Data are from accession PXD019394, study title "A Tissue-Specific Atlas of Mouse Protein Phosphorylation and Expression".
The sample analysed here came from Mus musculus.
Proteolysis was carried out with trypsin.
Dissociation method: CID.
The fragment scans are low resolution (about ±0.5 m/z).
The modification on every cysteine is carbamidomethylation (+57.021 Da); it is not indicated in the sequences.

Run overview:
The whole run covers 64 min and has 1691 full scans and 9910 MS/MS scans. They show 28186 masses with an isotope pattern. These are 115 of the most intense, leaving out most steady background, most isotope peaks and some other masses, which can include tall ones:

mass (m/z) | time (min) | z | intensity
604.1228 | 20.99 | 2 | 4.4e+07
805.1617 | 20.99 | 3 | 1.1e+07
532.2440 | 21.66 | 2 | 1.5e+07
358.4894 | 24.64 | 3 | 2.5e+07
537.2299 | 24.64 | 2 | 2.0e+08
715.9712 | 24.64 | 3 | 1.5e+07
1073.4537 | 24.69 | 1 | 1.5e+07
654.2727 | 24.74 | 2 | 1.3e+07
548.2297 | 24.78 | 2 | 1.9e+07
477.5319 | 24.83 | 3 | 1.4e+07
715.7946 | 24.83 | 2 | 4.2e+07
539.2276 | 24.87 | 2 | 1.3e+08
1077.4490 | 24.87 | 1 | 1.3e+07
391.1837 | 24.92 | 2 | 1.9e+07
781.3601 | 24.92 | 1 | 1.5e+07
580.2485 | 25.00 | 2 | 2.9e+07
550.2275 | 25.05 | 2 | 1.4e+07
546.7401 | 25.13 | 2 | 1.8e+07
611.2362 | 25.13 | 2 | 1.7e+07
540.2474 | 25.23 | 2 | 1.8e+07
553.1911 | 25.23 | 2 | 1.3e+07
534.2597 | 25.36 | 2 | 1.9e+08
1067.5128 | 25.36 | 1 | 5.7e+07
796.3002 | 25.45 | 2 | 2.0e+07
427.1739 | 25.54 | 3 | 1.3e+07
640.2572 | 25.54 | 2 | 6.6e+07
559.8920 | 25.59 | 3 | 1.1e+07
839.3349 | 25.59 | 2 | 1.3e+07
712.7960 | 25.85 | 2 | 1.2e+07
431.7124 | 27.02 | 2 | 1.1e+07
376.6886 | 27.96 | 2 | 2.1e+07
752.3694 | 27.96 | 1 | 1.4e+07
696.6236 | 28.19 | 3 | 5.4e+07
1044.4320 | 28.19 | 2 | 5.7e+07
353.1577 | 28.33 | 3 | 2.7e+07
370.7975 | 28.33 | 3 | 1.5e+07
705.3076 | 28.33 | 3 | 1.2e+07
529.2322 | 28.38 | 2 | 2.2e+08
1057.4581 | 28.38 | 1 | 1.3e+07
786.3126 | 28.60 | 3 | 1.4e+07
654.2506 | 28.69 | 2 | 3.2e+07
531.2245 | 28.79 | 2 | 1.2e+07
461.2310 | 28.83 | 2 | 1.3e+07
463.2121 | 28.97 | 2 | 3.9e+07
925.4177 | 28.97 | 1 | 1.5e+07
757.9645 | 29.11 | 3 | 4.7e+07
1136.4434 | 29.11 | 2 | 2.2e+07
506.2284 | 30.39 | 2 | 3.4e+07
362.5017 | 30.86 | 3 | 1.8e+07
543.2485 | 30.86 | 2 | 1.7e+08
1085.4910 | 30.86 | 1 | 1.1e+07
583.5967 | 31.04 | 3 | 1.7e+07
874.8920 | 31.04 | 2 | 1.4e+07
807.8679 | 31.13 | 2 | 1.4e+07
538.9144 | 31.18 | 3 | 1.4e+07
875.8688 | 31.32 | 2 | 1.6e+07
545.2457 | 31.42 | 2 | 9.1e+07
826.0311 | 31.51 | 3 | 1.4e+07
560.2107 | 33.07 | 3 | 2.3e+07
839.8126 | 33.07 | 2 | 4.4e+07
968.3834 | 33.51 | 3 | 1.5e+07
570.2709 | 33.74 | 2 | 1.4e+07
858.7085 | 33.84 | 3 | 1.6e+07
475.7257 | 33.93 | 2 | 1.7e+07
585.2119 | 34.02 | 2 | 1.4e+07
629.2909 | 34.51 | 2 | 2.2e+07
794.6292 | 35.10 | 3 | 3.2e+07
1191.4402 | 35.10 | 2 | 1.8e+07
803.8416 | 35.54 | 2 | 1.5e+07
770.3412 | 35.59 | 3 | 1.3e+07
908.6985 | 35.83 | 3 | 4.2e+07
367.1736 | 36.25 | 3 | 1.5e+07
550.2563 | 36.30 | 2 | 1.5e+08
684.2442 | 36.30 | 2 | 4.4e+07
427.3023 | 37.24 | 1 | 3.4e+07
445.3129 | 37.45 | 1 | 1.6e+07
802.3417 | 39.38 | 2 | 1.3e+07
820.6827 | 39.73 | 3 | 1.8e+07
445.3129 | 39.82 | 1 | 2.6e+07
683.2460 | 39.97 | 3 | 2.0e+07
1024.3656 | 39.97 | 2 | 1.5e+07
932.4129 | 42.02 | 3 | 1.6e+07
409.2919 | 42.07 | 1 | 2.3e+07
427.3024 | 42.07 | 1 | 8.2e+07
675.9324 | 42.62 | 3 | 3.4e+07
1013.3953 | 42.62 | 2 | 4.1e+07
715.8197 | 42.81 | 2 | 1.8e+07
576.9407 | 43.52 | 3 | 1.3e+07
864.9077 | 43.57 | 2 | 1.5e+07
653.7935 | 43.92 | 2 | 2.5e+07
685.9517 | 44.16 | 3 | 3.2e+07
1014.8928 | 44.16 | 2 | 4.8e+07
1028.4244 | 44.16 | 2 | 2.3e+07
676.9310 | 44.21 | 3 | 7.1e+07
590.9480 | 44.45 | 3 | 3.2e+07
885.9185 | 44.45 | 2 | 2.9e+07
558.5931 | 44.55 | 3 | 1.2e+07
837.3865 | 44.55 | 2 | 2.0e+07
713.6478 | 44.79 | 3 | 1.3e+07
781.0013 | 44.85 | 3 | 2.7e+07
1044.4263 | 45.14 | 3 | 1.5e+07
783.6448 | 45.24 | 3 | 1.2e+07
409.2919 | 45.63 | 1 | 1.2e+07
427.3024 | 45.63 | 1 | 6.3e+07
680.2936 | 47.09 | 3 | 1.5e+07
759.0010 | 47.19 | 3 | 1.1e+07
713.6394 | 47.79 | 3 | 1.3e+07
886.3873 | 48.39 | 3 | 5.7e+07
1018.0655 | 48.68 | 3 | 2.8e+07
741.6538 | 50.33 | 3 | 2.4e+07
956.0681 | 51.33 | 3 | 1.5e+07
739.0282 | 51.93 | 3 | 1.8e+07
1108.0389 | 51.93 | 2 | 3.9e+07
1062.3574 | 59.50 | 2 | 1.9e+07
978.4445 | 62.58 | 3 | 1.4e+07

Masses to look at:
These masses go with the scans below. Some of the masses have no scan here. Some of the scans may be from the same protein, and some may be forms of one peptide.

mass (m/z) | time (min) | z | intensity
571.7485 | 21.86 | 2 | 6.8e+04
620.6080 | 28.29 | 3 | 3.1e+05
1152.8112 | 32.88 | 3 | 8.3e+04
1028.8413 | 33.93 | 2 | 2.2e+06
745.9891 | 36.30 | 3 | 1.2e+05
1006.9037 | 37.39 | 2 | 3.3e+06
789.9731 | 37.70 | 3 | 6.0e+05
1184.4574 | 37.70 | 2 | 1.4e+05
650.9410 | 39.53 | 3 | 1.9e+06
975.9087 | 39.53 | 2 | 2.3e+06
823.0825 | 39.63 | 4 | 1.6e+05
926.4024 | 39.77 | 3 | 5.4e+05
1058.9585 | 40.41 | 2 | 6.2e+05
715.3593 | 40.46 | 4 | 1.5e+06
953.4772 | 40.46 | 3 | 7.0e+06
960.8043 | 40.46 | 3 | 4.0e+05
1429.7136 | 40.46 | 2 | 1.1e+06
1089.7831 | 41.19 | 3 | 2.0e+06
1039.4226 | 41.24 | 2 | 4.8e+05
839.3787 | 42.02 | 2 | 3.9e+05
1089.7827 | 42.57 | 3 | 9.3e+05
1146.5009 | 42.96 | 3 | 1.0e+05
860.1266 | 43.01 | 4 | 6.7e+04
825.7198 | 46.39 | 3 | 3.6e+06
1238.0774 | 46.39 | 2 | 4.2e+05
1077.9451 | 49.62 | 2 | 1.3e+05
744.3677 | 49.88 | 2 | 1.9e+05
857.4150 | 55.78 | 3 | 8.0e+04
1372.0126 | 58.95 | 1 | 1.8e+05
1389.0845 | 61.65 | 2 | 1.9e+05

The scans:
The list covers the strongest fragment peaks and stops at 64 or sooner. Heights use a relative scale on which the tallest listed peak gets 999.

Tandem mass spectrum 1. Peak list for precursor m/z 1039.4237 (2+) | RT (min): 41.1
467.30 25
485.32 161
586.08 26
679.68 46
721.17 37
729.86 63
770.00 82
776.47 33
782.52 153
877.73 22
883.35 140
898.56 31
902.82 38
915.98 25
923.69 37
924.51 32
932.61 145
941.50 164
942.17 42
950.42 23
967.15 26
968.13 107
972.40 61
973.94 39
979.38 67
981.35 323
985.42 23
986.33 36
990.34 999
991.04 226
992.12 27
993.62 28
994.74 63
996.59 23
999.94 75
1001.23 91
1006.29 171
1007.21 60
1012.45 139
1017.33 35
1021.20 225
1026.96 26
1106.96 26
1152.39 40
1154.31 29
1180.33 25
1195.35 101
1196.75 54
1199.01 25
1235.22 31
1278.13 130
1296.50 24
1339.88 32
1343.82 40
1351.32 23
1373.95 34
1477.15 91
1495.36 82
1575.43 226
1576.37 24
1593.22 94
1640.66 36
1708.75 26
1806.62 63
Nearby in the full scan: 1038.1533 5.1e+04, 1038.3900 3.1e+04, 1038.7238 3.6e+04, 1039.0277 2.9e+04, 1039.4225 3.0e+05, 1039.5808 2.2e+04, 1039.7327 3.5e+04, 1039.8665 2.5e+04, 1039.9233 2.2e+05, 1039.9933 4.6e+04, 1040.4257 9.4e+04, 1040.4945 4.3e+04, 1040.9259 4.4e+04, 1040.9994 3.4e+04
Peptide call: RDS[Phospho]ES[Phospho]ESDETPTVPQLK (confidence 30%) / RDS[Phospho]ESES[Phospho]DETPTVPQLK (confidence 30%) / RDSES[Phospho]ES[Phospho]DETPTVPQLK (confidence 25%)
The doubt is over which residue is modified.
Interpreted peaks for the leading candidate: y4-H2O at 467.30 | y4 at 485.32 | y7 at 782.52 | y8 at 883.35 | b8-H3PO4 at 968.13 | precursor-H3PO4 2+ at 990.34 | y9 at 1012.45 | b9 at 1195.35 | b10-H2O at 1278.13 | b13-H3PO4 at 1495.36 | b13-H2O at 1575.43 | b13 at 1593.22 | y15-H3PO4 at 1708.75 | y15 at 1806.62

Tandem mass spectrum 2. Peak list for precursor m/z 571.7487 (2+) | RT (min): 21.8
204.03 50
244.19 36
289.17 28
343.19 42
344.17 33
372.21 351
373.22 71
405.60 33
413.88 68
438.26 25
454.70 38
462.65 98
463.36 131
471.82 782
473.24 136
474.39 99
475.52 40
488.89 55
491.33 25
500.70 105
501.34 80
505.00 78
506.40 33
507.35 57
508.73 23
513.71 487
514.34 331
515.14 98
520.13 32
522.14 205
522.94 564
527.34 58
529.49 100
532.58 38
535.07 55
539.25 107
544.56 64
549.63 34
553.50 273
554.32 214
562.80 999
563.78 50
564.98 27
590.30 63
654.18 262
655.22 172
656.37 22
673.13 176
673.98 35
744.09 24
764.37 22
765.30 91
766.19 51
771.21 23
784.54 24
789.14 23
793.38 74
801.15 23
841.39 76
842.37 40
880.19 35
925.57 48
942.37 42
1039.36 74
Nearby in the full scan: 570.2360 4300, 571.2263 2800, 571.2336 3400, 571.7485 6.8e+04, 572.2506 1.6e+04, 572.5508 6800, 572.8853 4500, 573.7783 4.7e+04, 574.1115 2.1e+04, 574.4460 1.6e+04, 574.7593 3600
Peptide call: LSCQTT[Phospho]PAGK (confidence 95%)
Interpreted peaks: y2 at 204.03 | b3-H2O at 343.19 | y4 at 372.21 | y4 iso1 at 373.22 | y8-H2O 2+ at 462.65 | y8 2+ at 471.82 | precursor-H3PO4 2+ at 522.94 | y5 at 553.50 | precursor-H2O 2+ at 562.80 | b5 at 590.30 | y6 at 654.18 | b6-H3PO4 at 673.13 | b6-H3PO4 iso1 at 673.98 | y7-H2O at 764.37 | y7-NH3 at 765.30 | y7-NH3 iso1 at 766.19 | b6 at 771.21 | b8-H3PO4 at 841.39 | b8-H3PO4 iso1 at 842.37 | y8 at 942.37

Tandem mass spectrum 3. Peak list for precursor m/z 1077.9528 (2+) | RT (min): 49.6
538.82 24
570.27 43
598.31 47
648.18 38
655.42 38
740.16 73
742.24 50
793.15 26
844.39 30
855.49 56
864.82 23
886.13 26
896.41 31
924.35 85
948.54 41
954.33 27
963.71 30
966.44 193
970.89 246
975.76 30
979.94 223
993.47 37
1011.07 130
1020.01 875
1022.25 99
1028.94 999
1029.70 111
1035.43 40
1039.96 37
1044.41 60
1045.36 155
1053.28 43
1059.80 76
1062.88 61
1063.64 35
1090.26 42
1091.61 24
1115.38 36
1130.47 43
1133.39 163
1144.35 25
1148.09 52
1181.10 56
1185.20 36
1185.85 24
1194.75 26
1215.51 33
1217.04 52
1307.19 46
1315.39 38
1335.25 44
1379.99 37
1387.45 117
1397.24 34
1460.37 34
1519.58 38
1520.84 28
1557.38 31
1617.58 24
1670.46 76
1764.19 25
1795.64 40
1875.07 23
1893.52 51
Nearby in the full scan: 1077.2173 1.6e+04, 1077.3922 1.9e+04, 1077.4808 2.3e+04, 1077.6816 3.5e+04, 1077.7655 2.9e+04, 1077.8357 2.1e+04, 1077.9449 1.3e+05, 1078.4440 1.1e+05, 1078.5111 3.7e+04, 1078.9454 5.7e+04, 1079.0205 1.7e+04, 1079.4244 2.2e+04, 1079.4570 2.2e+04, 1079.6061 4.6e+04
Peptide call: VTFHIGSS[Phospho]IS[Phospho]PESDFESR (confidence 55%) / VTFHIGS[Phospho]SIS[Phospho]PESDFESR (confidence 35%)
The doubt is over which residue is modified.
Interpreted peaks for the leading candidate: a5 at 570.27 | b5 at 598.31 | y6 at 740.16 | b7 at 742.24 | b9-H3PO4 at 924.35 | y8 at 966.44 | b9 at 1022.25 | precursor-H3PO4 2+ at 1028.94 | y9-H3PO4 at 1035.43 | y9-H2O at 1115.38 | y9 at 1133.39 | y11-H3PO4 at 1315.39 | a12 at 1387.45 | b14-H3PO4 at 1519.58 | y13 at 1557.38 | b14 at 1617.58 | y14 at 1670.46 | b16-H3PO4 at 1795.64 | b16 at 1893.52

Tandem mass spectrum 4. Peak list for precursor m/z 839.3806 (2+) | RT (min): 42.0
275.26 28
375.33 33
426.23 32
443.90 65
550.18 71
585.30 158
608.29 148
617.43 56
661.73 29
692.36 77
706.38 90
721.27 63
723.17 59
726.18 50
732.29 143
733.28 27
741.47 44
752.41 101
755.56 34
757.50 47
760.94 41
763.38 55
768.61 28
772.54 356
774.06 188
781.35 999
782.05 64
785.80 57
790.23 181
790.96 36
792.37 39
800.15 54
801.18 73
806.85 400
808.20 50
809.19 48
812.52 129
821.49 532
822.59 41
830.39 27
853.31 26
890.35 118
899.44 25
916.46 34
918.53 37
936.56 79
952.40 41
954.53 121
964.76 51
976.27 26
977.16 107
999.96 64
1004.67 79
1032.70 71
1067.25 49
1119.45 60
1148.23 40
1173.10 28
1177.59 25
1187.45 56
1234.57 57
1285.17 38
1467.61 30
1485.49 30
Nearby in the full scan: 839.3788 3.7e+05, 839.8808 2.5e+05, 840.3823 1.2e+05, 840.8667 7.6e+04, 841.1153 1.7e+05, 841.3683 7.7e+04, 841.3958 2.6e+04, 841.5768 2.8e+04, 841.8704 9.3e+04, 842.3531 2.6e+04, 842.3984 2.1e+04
Peptide call: EKADS[Phospho]LTTS[Phospho]PILSR (confidence 90%)
Interpreted peaks: y3 at 375.33 | b4-H2O at 426.23 | y5 at 585.30 | b6-H2O at 706.38 | y6 at 752.41 | y7-H3PO4 at 755.56 | precursor-H3PO4 2+ at 790.23 | b7-NH3 at 808.20 | precursor-H2O 2+ at 830.39 | y7 at 853.31 | y8-H2O at 936.56 | y8 at 954.53 | y10 at 1234.57 | b13-H2O at 1485.49

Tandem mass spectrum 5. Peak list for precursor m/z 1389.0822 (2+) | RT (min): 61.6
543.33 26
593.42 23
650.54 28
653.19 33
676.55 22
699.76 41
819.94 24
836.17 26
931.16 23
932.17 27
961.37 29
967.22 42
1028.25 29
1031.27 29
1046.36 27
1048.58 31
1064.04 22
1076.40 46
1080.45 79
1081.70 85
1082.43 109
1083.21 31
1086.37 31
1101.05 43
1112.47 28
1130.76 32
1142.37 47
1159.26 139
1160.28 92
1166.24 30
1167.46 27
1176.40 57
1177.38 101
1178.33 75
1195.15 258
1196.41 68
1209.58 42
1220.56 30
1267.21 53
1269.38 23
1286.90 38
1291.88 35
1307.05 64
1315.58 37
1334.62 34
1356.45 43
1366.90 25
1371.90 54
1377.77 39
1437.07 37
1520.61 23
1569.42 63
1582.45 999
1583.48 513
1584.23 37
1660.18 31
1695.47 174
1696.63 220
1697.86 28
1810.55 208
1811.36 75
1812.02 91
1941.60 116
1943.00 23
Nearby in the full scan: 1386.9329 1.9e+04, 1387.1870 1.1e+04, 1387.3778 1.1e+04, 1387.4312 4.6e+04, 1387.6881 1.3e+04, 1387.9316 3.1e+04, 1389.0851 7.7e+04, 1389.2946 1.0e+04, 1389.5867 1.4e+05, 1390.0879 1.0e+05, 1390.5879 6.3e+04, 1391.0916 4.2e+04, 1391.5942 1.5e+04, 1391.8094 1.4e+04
Peptide call: TSEAECSAMDLPEFEDEENWLFK (confidence 90%)
Interpreted peaks: b9 at 967.22 | b10-H2O at 1064.04 | y8 at 1080.45 | b10 at 1082.43 | b11-H2O at 1177.38 | b11-H2O iso1 at 1178.33 | b11 at 1195.15 | y10 at 1356.45 | y12 at 1582.45 | y12 iso1 at 1583.48 | y13 at 1695.47 | y13 iso1 at 1696.63 | y14 at 1810.55 | y14 iso1 at 1811.36 | y15 or b17 at 1941.60

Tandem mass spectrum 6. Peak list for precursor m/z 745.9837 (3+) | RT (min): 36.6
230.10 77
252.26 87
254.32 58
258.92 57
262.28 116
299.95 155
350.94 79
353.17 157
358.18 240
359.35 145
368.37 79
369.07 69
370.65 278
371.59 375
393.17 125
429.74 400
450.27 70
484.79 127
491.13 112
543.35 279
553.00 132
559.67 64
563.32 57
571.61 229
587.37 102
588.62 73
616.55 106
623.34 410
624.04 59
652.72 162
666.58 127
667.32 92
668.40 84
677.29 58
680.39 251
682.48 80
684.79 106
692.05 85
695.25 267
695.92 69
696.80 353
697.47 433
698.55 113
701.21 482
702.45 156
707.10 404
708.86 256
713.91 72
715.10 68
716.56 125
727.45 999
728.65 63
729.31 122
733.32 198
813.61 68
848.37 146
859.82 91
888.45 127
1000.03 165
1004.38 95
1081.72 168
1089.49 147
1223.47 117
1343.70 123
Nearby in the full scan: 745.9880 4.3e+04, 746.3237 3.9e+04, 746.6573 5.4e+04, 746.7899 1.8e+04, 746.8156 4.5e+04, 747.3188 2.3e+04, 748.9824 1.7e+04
Peptide call: no confident match

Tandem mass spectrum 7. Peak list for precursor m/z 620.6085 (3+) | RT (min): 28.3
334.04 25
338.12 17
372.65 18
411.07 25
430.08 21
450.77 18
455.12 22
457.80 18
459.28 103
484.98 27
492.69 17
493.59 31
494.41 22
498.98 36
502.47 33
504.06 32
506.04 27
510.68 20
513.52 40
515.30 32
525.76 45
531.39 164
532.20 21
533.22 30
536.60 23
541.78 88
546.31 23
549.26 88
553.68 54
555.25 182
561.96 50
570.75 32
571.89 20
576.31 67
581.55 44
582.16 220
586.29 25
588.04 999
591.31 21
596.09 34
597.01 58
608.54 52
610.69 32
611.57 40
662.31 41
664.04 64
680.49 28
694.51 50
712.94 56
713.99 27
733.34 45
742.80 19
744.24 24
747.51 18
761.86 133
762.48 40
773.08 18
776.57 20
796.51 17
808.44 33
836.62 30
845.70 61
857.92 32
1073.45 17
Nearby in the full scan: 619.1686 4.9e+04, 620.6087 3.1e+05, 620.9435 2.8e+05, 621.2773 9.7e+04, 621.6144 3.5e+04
Peptide call: VAS[Phospho]PVNKS[Phospho]PSAMQQQK (confidence 80%) / VAS[Phospho]PVNKSPS[Phospho]AMQQQK (confidence 15%)
The doubt is over which residue is modified.
Interpreted peaks for the leading candidate: b3 at 338.12 | y8 2+ at 459.28 | b10-H3PO4 2+ at 515.30 | y4 at 531.39 | y4 iso1 at 532.20 | b10-H2O 2+ or y15-H3PO4 3+ at 555.25 | precursor-H3PO4 3+ at 588.04 | y5 at 662.31 | b13-H3PO4 2+ at 680.49 | y6 at 733.34 | b14-H3PO4 2+ at 744.24 | y13 2+ at 761.86 | b15-H3PO4 2+ at 808.44

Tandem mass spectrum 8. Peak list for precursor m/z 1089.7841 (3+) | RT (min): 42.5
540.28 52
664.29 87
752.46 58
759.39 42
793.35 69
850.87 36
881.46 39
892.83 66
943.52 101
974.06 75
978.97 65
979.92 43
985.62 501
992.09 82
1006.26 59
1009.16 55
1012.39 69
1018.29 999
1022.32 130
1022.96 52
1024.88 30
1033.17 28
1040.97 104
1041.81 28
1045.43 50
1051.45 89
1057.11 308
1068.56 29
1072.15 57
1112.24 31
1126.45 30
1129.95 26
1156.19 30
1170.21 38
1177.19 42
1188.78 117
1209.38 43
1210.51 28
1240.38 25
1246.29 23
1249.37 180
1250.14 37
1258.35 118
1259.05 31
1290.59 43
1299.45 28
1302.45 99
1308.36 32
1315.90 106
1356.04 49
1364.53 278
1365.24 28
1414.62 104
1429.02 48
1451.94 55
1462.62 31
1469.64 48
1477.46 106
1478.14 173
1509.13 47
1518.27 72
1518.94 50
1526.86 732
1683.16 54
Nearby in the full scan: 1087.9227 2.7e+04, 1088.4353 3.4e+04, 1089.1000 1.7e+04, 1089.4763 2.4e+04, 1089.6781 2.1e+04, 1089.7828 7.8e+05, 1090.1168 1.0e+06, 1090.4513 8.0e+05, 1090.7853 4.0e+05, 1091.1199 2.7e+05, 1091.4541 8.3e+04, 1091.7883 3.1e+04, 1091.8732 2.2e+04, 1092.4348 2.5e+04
Peptide call: SQPQVLVEQSQSAS[Phospho]GRDS[Phospho]DTDVEEESSGR (confidence 60%) / SQPQVLVEQSQSAS[Phospho]GRDSDT[Phospho]DVEEESSGR (confidence 10%) / SQPQVLVEQSQS[Phospho]ASGRDS[Phospho]DTDVEEESSGR (confidence 10%) / SQPQVLVEQSQS[Phospho]AS[Phospho]GRDSDTDVEEESSGR (confidence 10%)
The doubt is over which residue is modified.
Interpreted peaks for the leading candidate: b5 at 540.28 | y6 at 664.29 | b7 at 752.46 | y7 at 793.35 | b8 at 881.46 | y16 2+ at 943.52 | b18-H3PO4 2+ at 974.06 | y17 2+ at 978.97 | y27-H3PO4 3+ or y26 3+ at 985.62 | y27 3+ at 1018.29 | y18 2+ at 1022.32 | precursor-H3PO4 3+ at 1057.11 | y20 2+ at 1129.95 | b21 2+ at 1188.78 | y22-H2O 2+ at 1249.37 | y22 2+ at 1258.35 | b23 2+ at 1302.45 | y24-H3PO4 2+ at 1315.90 | y24 2+ at 1364.53 | y26 2+ at 1478.14 | y27 2+ at 1526.86

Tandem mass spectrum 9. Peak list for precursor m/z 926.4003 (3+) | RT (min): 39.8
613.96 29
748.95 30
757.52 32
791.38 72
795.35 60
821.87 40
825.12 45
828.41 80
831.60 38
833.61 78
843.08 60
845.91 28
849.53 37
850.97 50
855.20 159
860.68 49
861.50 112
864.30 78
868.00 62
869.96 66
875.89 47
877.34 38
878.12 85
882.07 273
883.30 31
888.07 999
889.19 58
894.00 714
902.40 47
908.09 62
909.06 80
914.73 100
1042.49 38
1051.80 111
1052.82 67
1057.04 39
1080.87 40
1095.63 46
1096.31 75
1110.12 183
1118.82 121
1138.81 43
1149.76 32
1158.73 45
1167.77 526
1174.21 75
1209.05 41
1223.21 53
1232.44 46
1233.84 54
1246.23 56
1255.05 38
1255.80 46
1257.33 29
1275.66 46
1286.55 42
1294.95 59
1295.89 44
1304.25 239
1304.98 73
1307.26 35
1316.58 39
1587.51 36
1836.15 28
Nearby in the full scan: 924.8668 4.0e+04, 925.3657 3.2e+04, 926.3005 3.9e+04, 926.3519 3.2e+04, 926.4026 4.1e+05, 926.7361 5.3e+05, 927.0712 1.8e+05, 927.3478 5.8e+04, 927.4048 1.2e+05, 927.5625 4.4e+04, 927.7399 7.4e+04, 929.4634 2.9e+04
Peptide call: VAGSEGSSSTLVDYTSTSS[Phospho]TGGS[Phospho]PVRK (confidence 10%) / VAGSEGSSSTLVDYTSTS[Phospho]STGGS[Phospho]PVRK (confidence 10%) / VAGSEGSSS[Phospho]TLVDYTSTSSTGGS[Phospho]PVRK (confidence 5%) / VAGSEGSSSTLVDYTS[Phospho]TSSTGGS[Phospho]PVRK (confidence 5%)
The doubt is over which residue is modified.
Interpreted peaks for the leading candidate: precursor-H3PO4 3+ at 894.00 | y17-H3PO4 2+ at 909.06 | y19 2+ at 1051.80 | y20 2+ at 1095.63 | y22-H3PO4 2+ at 1118.82 | y22 2+ at 1167.77 | y25-H3PO4 2+ at 1255.05 | y24 2+ at 1275.66 | y25 2+ at 1304.25 | y14 at 1587.51

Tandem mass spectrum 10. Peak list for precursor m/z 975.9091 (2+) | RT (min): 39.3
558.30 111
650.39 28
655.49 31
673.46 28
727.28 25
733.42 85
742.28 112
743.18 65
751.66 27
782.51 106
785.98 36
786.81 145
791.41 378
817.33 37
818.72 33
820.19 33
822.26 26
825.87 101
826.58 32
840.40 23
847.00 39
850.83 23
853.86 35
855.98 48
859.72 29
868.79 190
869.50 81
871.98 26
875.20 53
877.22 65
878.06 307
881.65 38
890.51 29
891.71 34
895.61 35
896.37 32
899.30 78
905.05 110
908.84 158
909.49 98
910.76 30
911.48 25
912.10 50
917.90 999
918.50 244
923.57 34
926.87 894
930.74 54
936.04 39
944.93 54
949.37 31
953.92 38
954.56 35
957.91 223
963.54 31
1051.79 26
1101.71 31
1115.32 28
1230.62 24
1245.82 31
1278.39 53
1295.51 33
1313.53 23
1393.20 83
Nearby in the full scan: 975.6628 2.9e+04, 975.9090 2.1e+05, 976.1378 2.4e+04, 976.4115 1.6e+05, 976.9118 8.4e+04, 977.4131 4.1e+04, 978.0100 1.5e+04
Peptide call: TTS[Phospho]PSS[Phospho]DTDLLDRPASK (confidence 80%) / TTS[Phospho]PS[Phospho]SDTDLLDRPASK (confidence 10%)
The doubt is over which residue is modified.
Interpreted peaks for the leading candidate: y5 at 558.30 | y6 at 673.46 | y14-H3PO4 2+ at 742.28 | y14-H2O 2+ at 782.51 | y14 2+ at 791.41 | y15-H3PO4 2+ at 825.87 | precursor-H3PO4 2+ at 926.87 | y11 at 1230.62 | b11 at 1278.39 | b12-H3PO4 at 1295.51 | b12 at 1393.20

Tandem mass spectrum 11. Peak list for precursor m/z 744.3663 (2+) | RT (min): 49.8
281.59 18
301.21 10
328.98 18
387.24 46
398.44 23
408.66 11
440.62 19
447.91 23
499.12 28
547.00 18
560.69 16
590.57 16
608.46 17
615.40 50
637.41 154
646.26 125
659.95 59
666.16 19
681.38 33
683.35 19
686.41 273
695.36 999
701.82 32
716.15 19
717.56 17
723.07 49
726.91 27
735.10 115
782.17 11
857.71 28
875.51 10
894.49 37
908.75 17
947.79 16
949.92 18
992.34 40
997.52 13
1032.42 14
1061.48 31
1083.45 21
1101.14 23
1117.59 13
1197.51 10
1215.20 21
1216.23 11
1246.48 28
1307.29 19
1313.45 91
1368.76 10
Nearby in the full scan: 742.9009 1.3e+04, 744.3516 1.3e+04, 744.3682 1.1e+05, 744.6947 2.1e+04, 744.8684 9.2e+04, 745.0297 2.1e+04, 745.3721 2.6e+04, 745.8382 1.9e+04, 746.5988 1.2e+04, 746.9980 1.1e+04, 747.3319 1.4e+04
Peptide call: KLSS[Phospho]PLS[Phospho]EVIVR (confidence 95%)
Interpreted peaks: y3 at 387.24 | y5 at 615.40 | precursor-H3PO4 2+ at 695.36 | precursor-H2O 2+ at 735.10 | y8-H3PO4 at 894.49 | y8 at 992.34 | y9-H3PO4 at 1061.48 | b9-H2O at 1083.45 | b9 at 1101.14 | y10 at 1246.48 | b11 at 1313.45

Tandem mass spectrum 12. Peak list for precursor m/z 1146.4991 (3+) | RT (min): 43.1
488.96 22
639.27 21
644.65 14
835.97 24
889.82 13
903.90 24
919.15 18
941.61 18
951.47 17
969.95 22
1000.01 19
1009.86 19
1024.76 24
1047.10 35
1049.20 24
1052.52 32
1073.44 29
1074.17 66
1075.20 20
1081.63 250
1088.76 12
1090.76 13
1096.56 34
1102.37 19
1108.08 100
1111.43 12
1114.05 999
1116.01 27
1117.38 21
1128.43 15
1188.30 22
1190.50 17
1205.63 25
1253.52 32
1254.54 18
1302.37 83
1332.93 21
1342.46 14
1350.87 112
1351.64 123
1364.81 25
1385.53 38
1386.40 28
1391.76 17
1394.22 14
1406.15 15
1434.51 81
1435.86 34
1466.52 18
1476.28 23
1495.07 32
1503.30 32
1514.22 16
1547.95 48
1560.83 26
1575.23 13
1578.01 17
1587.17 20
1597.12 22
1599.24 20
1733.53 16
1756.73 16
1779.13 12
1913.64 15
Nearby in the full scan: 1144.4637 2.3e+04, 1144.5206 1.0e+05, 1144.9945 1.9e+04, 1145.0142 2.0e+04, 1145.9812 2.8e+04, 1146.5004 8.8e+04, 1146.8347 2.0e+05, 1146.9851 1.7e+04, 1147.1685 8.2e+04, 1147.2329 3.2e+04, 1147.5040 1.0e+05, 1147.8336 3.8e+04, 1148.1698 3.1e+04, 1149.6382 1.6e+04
Peptide call: ALQASVS[Phospho]PPPPS[Phospho]PNQSYEGSSGYNFRPTDAR (confidence 85%)
Interpreted peaks: y8 2+ at 488.96 | b7-H3PO4 at 639.27 | y16 2+ at 903.90 | y29-H3PO4 3+ at 1052.52 | y19 2+ at 1073.44 | y20-H3PO4 2+ at 1108.08 | precursor-H3PO4 3+ at 1114.05 | y23-H3PO4 2+ at 1253.52 | y24-H3PO4 2+ or y23 2+ at 1302.37 | y24 2+ at 1350.87 | y25-H3PO4 2+ at 1385.53 | y25 2+ at 1434.51 | b29-H3PO4 2+ at 1547.95

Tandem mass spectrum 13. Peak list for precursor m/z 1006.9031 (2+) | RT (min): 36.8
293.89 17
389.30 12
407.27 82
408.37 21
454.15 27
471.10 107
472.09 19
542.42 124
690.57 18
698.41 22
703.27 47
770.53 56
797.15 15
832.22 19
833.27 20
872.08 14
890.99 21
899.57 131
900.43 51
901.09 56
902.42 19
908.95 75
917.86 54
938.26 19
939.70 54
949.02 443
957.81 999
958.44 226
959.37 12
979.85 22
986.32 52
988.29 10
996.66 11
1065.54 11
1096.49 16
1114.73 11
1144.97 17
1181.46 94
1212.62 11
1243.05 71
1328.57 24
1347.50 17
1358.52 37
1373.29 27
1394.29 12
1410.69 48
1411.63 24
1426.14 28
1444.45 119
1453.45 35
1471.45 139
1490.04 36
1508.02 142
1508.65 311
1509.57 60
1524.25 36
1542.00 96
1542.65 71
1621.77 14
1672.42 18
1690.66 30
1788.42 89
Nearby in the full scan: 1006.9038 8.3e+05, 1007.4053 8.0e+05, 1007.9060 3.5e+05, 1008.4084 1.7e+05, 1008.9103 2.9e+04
Peptide call: HSS[Phospho]LPTES[Phospho]DEDIAPAQR (confidence 70%) / HS[Phospho]SLPTES[Phospho]DEDIAPAQR (confidence 30%)
The doubt is over which residue is modified.
Interpreted peaks for the leading candidate: b4-H3PO4 at 407.27 | b4-H3PO4 iso1 at 408.37 | y4-NH3 at 454.15 | y4 at 471.10 | y4 iso1 at 472.09 | y5 at 542.42 | b6 at 703.27 | y7 at 770.53 | y8 at 899.57 | y8 iso1 at 900.43 | precursor-H3PO4 2+ at 957.81 | y10 at 1181.46 | y11-H3PO4 at 1212.62 | b11 at 1358.52 | b12-H3PO4 at 1373.29 | y13-H3PO4 at 1410.69 | b13-H3PO4 at 1444.45 | b12-H2O at 1453.45 | b12 at 1471.45 | y13 at 1508.65 | y13 iso1 at 1509.57 | b13 at 1542.65 | y15-H3PO4 at 1690.66 | y15 at 1788.42

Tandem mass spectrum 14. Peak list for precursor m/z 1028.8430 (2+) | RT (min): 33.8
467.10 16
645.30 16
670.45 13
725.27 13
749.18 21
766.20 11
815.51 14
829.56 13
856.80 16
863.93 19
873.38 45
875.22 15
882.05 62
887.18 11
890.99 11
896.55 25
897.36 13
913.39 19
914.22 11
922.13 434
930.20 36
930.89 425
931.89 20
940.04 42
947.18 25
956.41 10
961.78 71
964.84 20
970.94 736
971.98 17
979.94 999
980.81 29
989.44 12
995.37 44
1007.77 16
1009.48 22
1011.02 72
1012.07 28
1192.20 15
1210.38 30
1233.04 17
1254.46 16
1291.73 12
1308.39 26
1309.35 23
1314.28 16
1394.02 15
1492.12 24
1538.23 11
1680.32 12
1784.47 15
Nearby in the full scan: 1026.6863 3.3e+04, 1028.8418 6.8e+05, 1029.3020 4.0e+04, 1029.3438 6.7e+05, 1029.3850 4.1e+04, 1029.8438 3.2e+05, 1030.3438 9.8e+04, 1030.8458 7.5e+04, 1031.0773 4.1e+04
Peptide call: DLTHS[Phospho]DS[Phospho]ESS[Phospho]LHMSDR (confidence 45%) / DLTHS[Phospho]DS[Phospho]ES[Phospho]SLHMSDR (confidence 30%) / DLTHS[Phospho]DS[Phospho]ESSLHMS[Phospho]DR (confidence 10%) / DLTHS[Phospho]DSES[Phospho]S[Phospho]LHMSDR (confidence 5%)
The doubt is over which residue is modified.
Interpreted peaks for the leading candidate: b6 at 749.18 | y15-H3PO4 2+ at 922.13 | b8-H3PO4 at 947.18 | y15 2+ at 970.94 | precursor-H3PO4 2+ at 979.94 | y8-NH3 at 995.37 | y10-H3PO4 at 1210.38 | y10 at 1308.39 | y10 iso1 at 1309.35 | b11-H3PO4 at 1314.28 | b15-H3PO4 at 1784.47

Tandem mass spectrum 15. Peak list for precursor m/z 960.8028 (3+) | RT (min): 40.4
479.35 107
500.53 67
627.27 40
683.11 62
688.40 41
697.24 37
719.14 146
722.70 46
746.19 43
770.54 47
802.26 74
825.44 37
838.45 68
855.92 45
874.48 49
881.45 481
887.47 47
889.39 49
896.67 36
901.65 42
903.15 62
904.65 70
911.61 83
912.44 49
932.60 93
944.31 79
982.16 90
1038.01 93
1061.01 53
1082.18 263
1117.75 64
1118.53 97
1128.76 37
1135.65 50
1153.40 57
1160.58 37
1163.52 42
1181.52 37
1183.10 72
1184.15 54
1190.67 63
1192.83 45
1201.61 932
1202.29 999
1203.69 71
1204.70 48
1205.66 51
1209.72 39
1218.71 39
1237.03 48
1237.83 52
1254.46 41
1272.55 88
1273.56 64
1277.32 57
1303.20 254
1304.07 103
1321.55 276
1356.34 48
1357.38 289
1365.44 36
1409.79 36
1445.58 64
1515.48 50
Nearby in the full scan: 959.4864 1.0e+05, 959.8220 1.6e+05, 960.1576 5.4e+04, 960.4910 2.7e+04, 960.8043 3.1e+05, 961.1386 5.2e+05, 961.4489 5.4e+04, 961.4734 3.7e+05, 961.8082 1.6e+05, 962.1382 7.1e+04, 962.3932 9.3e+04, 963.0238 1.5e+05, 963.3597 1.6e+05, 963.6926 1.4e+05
Peptide call: APAPAAPAAAEPQAEAPAAAASSEQSVAVKE, carrying a sodium ion in place of a proton (+21.982 Da) at an undetermined site (confidence 40%)
Interpreted peaks: b6 at 479.35 | b16 2+ at 719.14 | b19 2+ at 838.45 | y8 at 889.39 | b24 2+ at 1061.01 | y22 2+ at 1082.18 | y25 2+ at 1201.61 | y12 at 1205.66 | y26 2+ at 1237.03 | y27 2+ at 1272.55 | b29 2+ at 1303.20 | y28 2+ at 1321.55

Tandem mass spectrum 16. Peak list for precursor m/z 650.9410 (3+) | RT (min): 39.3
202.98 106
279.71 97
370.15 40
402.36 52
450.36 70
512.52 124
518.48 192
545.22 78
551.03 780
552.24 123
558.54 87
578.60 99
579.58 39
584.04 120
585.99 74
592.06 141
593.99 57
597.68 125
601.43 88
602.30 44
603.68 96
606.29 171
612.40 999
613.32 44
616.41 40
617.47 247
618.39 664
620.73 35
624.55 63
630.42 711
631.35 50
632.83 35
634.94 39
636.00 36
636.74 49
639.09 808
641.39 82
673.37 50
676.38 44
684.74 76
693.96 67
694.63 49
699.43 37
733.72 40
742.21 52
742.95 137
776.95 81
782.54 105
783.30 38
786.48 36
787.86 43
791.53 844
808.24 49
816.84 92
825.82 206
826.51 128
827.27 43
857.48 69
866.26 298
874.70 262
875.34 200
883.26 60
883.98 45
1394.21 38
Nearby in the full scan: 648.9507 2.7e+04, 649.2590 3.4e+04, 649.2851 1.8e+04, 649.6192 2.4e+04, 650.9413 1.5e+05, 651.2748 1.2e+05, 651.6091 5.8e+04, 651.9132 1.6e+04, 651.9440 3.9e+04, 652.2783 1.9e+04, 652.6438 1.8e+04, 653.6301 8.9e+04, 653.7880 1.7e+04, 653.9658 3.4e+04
Peptide call: TTS[Phospho]PSS[Phospho]DTDLLDRPASK (confidence 55%) / TTS[Phospho]PSSDT[Phospho]DLLDRPASK (confidence 35%) / TTS[Phospho]PS[Phospho]SDTDLLDRPASK (confidence 10%)
The doubt is over which residue is modified.
Interpreted peaks for the leading candidate: b2 at 202.98 | y5 2+ at 279.71 | b3 at 370.15 | y4 at 402.36 | y8 2+ at 450.36 | y15-H3PO4 3+ at 551.03 | y10 2+ or y5 at 558.54 | y16 3+ at 617.47 | precursor-H3PO4 3+ at 618.39 | y6 at 673.37 | y13-H3PO4 2+ at 693.96 | y12 2+ at 699.43 | y13 2+ at 742.95 | y14-H2O 2+ at 782.54 | y7 at 786.48 | y14 2+ at 791.53 | a7 at 808.24 | y15-H3PO4 2+ at 825.82 | y15-H2O 2+ or y15-NH3 2+ at 866.26 | y15 2+ at 874.70

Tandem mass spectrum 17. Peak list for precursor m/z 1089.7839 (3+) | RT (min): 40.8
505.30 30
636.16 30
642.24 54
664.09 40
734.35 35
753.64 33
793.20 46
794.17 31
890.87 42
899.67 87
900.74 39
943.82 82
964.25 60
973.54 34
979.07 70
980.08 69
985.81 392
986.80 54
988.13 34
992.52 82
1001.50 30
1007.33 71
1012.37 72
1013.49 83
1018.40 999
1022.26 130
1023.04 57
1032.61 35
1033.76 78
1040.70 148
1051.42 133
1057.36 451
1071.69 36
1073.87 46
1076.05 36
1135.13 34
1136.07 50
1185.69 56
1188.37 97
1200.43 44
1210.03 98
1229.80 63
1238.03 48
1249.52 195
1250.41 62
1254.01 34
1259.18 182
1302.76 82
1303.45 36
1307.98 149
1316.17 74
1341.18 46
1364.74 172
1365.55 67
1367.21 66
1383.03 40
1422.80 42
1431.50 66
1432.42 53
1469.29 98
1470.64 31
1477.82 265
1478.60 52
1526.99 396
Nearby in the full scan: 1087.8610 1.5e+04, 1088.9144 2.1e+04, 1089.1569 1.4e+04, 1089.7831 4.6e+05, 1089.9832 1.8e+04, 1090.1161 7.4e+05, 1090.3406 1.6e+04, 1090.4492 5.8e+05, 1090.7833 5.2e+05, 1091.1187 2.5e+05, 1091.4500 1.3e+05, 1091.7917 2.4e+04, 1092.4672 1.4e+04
Peptide call: SQPQVLVEQSQSAS[Phospho]GRDS[Phospho]DTDVEEESSGR (confidence 30%) / SQPQVLVEQSQSAS[Phospho]GRDSDT[Phospho]DVEEESSGR (confidence 30%) / SQPQVLVEQSQS[Phospho]ASGRDS[Phospho]DTDVEEESSGR (confidence 10%) / SQPQVLVEQSQS[Phospho]ASGRDSDT[Phospho]DVEEESSGR (confidence 10%)
The doubt is over which residue is modified.
Interpreted peaks for the leading candidate: b7-H2O at 734.35 | y7 at 793.20 | y7 iso1 at 794.17 | y16 2+ at 943.82 | y18-H3PO4 2+ at 973.54 | y17 2+ at 979.07 | y26 3+ or y27-H3PO4 3+ at 985.81 | b9-NH3 at 992.52 | y9 at 1007.33 | y18-H2O 2+ at 1013.49 | y27 3+ at 1018.40 | y18 2+ at 1022.26 | precursor-H3PO4 3+ at 1057.36 | b21 2+ at 1188.37 | b22 2+ at 1238.03 | y22-H2O 2+ at 1249.52 | b23 2+ at 1302.76 | y23 2+ at 1307.98 | y24 2+ or b13-H2O at 1364.74 | b24 2+ at 1367.21 | b25 2+ at 1431.50 | y26-H2O 2+ at 1469.29 | y27-H3PO4 2+ or y26 2+ at 1477.82 | y27 2+ at 1526.99

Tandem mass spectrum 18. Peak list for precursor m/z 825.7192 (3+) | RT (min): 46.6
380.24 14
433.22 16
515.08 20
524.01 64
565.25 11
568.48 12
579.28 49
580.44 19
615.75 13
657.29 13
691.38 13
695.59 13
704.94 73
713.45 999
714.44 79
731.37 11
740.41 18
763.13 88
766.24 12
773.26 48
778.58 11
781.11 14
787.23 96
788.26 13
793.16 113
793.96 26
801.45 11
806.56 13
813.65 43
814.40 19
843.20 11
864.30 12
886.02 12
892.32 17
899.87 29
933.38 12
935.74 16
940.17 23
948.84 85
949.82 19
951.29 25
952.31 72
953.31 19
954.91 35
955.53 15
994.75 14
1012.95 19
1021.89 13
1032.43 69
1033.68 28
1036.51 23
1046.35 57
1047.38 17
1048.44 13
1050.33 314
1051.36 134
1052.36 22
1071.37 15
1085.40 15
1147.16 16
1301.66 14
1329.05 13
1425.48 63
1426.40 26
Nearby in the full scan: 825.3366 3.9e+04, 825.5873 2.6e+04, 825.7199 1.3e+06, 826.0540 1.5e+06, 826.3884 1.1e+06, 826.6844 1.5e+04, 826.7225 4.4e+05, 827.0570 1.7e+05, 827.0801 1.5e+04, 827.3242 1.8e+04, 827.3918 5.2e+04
Peptide call: SAVKT[Phospho]PEASVPTT[Phospho]PELQPFTSK (confidence 55%) / S[Phospho]AVKTPEASVPTT[Phospho]PELQPFTSK (confidence 25%) / SAVKT[Phospho]PEASVPT[Phospho]TPELQPFTSK (confidence 5%)
The doubt is over which residue is modified.
Interpreted peaks for the leading candidate: y5 at 579.28 | y5 iso1 at 580.44 | y12 2+ at 713.45 | y13 2+ at 763.13 | b7 at 793.16 | b17-H3PO4 2+ at 899.87 | b17 2+ or b18-H3PO4 2+ at 948.84 | b9 at 951.29 | b10-H3PO4 at 952.31 | b10-H3PO4 iso1 at 953.31 | y17 2+ at 954.91 | b10-H2O at 1032.43 | y18-H2O 2+ at 1036.51 | y9 at 1046.35 | y9 iso1 at 1047.38 | b10 at 1050.33 | b10 iso1 at 1051.36 | y12 at 1425.48 | y12 iso1 at 1426.40

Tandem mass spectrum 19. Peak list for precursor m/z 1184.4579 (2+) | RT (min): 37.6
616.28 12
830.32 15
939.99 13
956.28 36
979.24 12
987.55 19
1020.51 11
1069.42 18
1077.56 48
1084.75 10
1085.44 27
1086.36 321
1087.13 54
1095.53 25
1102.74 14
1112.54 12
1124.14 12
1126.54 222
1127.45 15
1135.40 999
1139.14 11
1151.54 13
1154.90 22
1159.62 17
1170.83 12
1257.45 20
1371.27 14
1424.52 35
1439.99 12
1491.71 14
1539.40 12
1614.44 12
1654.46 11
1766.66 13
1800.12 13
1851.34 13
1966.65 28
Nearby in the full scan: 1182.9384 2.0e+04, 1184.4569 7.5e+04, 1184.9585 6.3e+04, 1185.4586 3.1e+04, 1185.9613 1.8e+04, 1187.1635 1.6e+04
Peptide call: MVIEEVENS[Phospho]GDEGGKGS[Phospho]ADER (confidence 99%)
Interpreted peaks: y6-H3PO4 at 616.28 | y9 at 956.28 | y10 at 1085.44 | precursor-H3PO4 2+ at 1135.40 | y13 at 1424.52 | b19-H3PO4 at 1966.65

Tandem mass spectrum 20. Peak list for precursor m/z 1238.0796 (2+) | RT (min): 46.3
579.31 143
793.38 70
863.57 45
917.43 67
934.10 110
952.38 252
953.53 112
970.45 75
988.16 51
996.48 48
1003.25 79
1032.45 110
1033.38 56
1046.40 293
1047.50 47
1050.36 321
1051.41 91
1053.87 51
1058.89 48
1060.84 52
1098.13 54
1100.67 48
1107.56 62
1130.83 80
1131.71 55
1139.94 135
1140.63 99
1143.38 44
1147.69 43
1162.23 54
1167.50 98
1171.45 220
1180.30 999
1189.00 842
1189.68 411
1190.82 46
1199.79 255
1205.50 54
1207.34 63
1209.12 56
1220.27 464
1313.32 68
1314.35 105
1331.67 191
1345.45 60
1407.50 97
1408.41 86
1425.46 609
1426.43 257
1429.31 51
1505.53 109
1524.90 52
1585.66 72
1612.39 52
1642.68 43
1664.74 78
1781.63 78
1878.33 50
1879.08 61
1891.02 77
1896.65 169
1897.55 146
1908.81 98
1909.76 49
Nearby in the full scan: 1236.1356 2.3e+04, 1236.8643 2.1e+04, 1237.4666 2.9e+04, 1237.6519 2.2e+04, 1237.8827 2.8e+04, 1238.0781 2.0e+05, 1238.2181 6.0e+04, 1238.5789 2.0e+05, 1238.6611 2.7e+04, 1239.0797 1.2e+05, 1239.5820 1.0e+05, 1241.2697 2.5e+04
Peptide call: SAVKT[Phospho]PEASVPTT[Phospho]PELQPFTSK (confidence 50%) / SAVKT[Phospho]PEASVPT[Phospho]TPELQPFTSK (confidence 25%) / S[Phospho]AVKTPEASVPTT[Phospho]PELQPFTSK (confidence 5%)
The doubt is over which residue is modified.
Interpreted peaks for the leading candidate: y5 at 579.31 | b9-NH3 at 934.10 | b10-H3PO4 at 952.38 | b10-H3PO4 iso1 at 953.53 | y18-H3PO4 2+ at 996.48 | b10-H2O at 1032.45 | y9 at 1046.40 | y9 iso1 at 1047.50 | b10 at 1050.36 | b10 iso1 at 1051.41 | precursor-H3PO4 2+ at 1189.00 | b13-H3PO4 at 1331.67 | y12-H2O at 1407.50 | y12-H2O iso1 at 1408.41 | y12 at 1425.46 | y12 iso1 at 1426.43 | b13 at 1429.31 | y15-H2O at 1664.74 | b17 at 1896.65 | b17 iso1 at 1897.55 | y17 at 1908.81 | y17 iso1 at 1909.76

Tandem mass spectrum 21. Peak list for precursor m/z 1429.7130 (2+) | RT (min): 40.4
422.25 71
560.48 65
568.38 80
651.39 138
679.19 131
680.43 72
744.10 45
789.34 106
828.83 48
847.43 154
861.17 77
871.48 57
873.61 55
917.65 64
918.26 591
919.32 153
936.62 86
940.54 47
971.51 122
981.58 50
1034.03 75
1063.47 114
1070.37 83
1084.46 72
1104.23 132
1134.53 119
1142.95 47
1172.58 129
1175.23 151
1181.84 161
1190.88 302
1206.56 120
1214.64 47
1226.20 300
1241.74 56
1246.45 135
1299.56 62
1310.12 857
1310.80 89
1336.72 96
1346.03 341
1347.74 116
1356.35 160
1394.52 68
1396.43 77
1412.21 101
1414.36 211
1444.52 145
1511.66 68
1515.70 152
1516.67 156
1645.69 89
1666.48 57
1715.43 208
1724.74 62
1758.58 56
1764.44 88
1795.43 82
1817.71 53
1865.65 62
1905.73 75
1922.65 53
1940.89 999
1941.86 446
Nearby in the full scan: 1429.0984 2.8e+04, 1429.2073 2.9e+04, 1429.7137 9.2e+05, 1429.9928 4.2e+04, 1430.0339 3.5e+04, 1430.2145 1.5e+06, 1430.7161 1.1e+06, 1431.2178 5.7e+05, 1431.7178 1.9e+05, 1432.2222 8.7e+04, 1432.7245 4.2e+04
Peptide call: APAPAAPAAAEPQAEAPAAAASSEQSVAVKE (confidence 98%)
Interpreted peaks: b10 at 789.34 | b11 at 918.26 | b11 iso1 at 919.32 | y10 at 1063.47 | y11 at 1134.53 | y25 2+ at 1190.88 | b14 at 1214.64 | y26 2+ at 1226.20 | y28 2+ at 1310.12 | y29-H2O 2+ at 1336.72 | y29 2+ at 1346.03 | b30 2+ at 1356.35 | b16-H2O at 1396.43 | b16 at 1414.36 | y15 at 1444.52 | b17 at 1511.66 | y16 at 1515.70 | y16 iso1 at 1516.67 | y18 at 1715.43 | b20 at 1724.74 | b22-NH3 at 1865.65 | y20-H2O at 1922.65 | y20 at 1940.89 | y20 iso1 at 1941.86

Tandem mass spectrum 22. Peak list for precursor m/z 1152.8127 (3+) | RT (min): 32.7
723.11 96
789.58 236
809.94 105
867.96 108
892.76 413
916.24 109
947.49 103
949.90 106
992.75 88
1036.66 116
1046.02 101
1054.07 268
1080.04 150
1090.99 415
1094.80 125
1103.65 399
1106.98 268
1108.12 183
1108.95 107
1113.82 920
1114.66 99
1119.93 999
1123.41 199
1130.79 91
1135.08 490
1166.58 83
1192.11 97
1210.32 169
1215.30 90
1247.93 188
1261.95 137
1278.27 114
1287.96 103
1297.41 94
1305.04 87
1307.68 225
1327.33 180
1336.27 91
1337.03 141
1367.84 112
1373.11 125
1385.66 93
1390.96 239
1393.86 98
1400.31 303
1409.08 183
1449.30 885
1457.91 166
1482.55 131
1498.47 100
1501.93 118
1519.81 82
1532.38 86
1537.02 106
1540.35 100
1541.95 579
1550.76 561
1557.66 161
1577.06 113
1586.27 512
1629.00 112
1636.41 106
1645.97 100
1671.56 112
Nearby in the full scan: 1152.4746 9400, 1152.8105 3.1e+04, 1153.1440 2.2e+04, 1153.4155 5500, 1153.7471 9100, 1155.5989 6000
Peptide call: NAVASVQNGPGGGTSSSSIGNASKS[Phospho]DES[Phospho]GAEETDK with an M+1 precursor (confidence 30%) / NAVASVQNGPGGGTSSSSIGNAS[Phospho]KSDES[Phospho]GAEETDK with an M+1 precursor (confidence 25%) / NAVASVQN[Deamidated]GPGGGTSSSSIGNASKS[Phospho]DES[Phospho]GAEETDK (confidence 10%) / NAVASVQNGPGGGTSSSSIGNASKS[Phospho]DESGAEET[Phospho]DK with an M+1 precursor (confidence 5%)
Interpreted peaks for the leading candidate: y16 2+ at 892.76 | y8 at 916.24 | y9-H3PO4 at 947.49 | y19 2+ at 1036.66 | y20 2+ at 1080.04 | y33 3+ at 1090.99 | precursor-H3PO4 3+ at 1119.93 | y21 2+ at 1123.41 | b28-H3PO4 2+ at 1305.04 | y11 at 1327.33 | y28 2+ at 1393.86 | y29 2+ at 1457.91 | b31 2+ at 1482.55 | y31 2+ at 1550.76 | y32 2+ at 1586.27 | y34 2+ or b19 at 1671.56

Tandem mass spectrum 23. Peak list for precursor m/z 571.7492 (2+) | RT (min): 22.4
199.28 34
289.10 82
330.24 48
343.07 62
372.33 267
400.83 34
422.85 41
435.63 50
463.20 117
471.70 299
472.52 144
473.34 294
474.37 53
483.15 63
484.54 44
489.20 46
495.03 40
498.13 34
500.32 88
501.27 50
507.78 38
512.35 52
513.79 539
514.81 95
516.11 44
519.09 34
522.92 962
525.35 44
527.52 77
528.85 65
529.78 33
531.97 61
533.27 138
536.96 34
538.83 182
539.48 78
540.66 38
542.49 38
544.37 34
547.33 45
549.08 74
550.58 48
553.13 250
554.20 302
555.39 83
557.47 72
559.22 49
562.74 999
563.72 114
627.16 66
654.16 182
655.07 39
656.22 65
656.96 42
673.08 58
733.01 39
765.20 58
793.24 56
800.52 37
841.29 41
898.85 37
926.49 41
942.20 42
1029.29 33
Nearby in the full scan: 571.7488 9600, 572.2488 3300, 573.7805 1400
The same precursor as scan 2. Shared peaks include scan 2's y4, y5, y6, y8 and y8 2+.
Peptide call: LSCQTT[Phospho]PAGK (confidence 65%) / LSCQT[Phospho]TPAGK (confidence 35%)
The doubt is over which residue is modified.
Interpreted peaks for the leading candidate: b3-H2O at 343.07 | y4 at 372.33 | y8 2+ at 471.70 | b4 at 489.20 | precursor-H3PO4 2+ at 522.92 | y5 at 553.13 | precursor-H2O 2+ at 562.74 | y6 at 654.16 | y6 iso1 at 655.07 | b6-H3PO4 at 673.08 | y7-NH3 at 765.20 | b8-H3PO4 at 841.29 | y8 at 942.20 | y9 at 1029.29

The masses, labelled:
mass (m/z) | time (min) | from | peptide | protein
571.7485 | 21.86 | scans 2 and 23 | LSCQTT[Phospho]PAGK | Mdc1
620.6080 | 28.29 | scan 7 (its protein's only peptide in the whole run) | VAS[Phospho]PVNKS[Phospho]PSAMQQQK (site uncertain) | Tbc1d4 (rests on one peptide)
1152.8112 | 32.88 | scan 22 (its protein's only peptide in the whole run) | NAVASVQNGPGGGTSSSSIGNASKS[Phospho]DES[Phospho]GAEETDK with an M+1 precursor (only a guess) | Thoc2, if the peptide is right (rests on one peptide)
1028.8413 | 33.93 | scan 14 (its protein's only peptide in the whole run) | DLTHS[Phospho]DS[Phospho]ESS[Phospho]LHMSDR (site uncertain) | Stim1 (rests on one peptide)
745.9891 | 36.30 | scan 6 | unknown | -
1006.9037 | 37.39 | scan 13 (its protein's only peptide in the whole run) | HSS[Phospho]LPTES[Phospho]DEDIAPAQR (site uncertain) | Ap3d1 (rests on one peptide)
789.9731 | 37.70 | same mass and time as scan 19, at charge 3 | MVIEEVENS[Phospho]GDEGGKGS[Phospho]ADER | Spag1
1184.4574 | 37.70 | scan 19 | MVIEEVENS[Phospho]GDEGGKGS[Phospho]ADER | Spag1
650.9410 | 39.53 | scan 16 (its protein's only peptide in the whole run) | TTS[Phospho]PSS[Phospho]DTDLLDRPASK (site uncertain) | Phf12 (rests on one peptide)
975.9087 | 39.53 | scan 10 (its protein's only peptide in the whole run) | TTS[Phospho]PSS[Phospho]DTDLLDRPASK (site uncertain) | Phf12 (rests on one peptide)
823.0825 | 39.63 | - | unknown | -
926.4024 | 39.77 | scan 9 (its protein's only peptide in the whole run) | VAGSEGSSSTLVDYTSTSS[Phospho]TGGS[Phospho]PVRK (only a guess) | Rbbp6, if the peptide is right (rests on one peptide)
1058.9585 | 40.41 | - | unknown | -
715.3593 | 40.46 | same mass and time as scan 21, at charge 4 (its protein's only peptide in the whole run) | APAPAAPAAAEPQAEAPAAAASSEQSVAVKE | Basp1 (rests on one peptide)
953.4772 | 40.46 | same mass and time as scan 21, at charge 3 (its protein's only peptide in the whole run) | APAPAAPAAAEPQAEAPAAAASSEQSVAVKE | Basp1 (rests on one peptide)
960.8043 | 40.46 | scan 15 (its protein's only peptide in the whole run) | APAPAAPAAAEPQAEAPAAAASSEQSVAVKE, carrying a sodium ion in place of a proton (+21.982 Da) at an undetermined site (only a guess) | Basp1, if the peptide is right (rests on one peptide)
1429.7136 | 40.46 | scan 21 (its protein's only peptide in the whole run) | APAPAAPAAAEPQAEAPAAAASSEQSVAVKE | Basp1 (rests on one peptide)
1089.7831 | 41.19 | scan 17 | SQPQVLVEQSQSAS[Phospho]GRDS[Phospho]DTDVEEESSGR (site uncertain) | Mdc1
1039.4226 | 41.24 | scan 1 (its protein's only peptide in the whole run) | RDS[Phospho]ES[Phospho]ESDETPTVPQLK (site uncertain) | Dkc1 (rests on one peptide)
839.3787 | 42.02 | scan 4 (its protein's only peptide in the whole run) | EKADS[Phospho]LTTS[Phospho]PILSR | Intu (rests on one peptide)
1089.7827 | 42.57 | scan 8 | SQPQVLVEQSQSAS[Phospho]GRDS[Phospho]DTDVEEESSGR (site uncertain) | Mdc1
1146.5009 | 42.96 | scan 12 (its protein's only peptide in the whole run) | ALQASVS[Phospho]PPPPS[Phospho]PNQSYEGSSGYNFRPTDAR | Phf1 (rests on one peptide)
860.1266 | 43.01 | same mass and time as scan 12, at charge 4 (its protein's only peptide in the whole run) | ALQASVS[Phospho]PPPPS[Phospho]PNQSYEGSSGYNFRPTDAR | Phf1 (rests on one peptide)
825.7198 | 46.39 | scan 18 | SAVKT[Phospho]PEASVPTT[Phospho]PELQPFTSK (site uncertain) | Mdc1
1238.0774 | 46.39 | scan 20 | SAVKT[Phospho]PEASVPTT[Phospho]PELQPFTSK (site uncertain) | Mdc1
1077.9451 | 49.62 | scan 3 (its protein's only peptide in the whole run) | VTFHIGSS[Phospho]IS[Phospho]PESDFESR (site uncertain) | Fnip2 (rests on one peptide)
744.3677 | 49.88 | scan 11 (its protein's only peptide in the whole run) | KLSS[Phospho]PLS[Phospho]EVIVR | Topbp1 (rests on one peptide)
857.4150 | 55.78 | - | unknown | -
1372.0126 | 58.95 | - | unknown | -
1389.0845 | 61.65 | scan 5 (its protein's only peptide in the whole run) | TSEAECSAMDLPEFEDEENWLFK | Tsx (rests on one peptide)

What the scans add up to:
- Scans 2, 8, 17, 18, 20 and 23: 3 peptides of Mediator of DNA damage checkpoint protein 1 (Mdc1, Q5PSV9). These scans cover residues 425-453, 938-947 and 1286-1307 of its 1707 residues.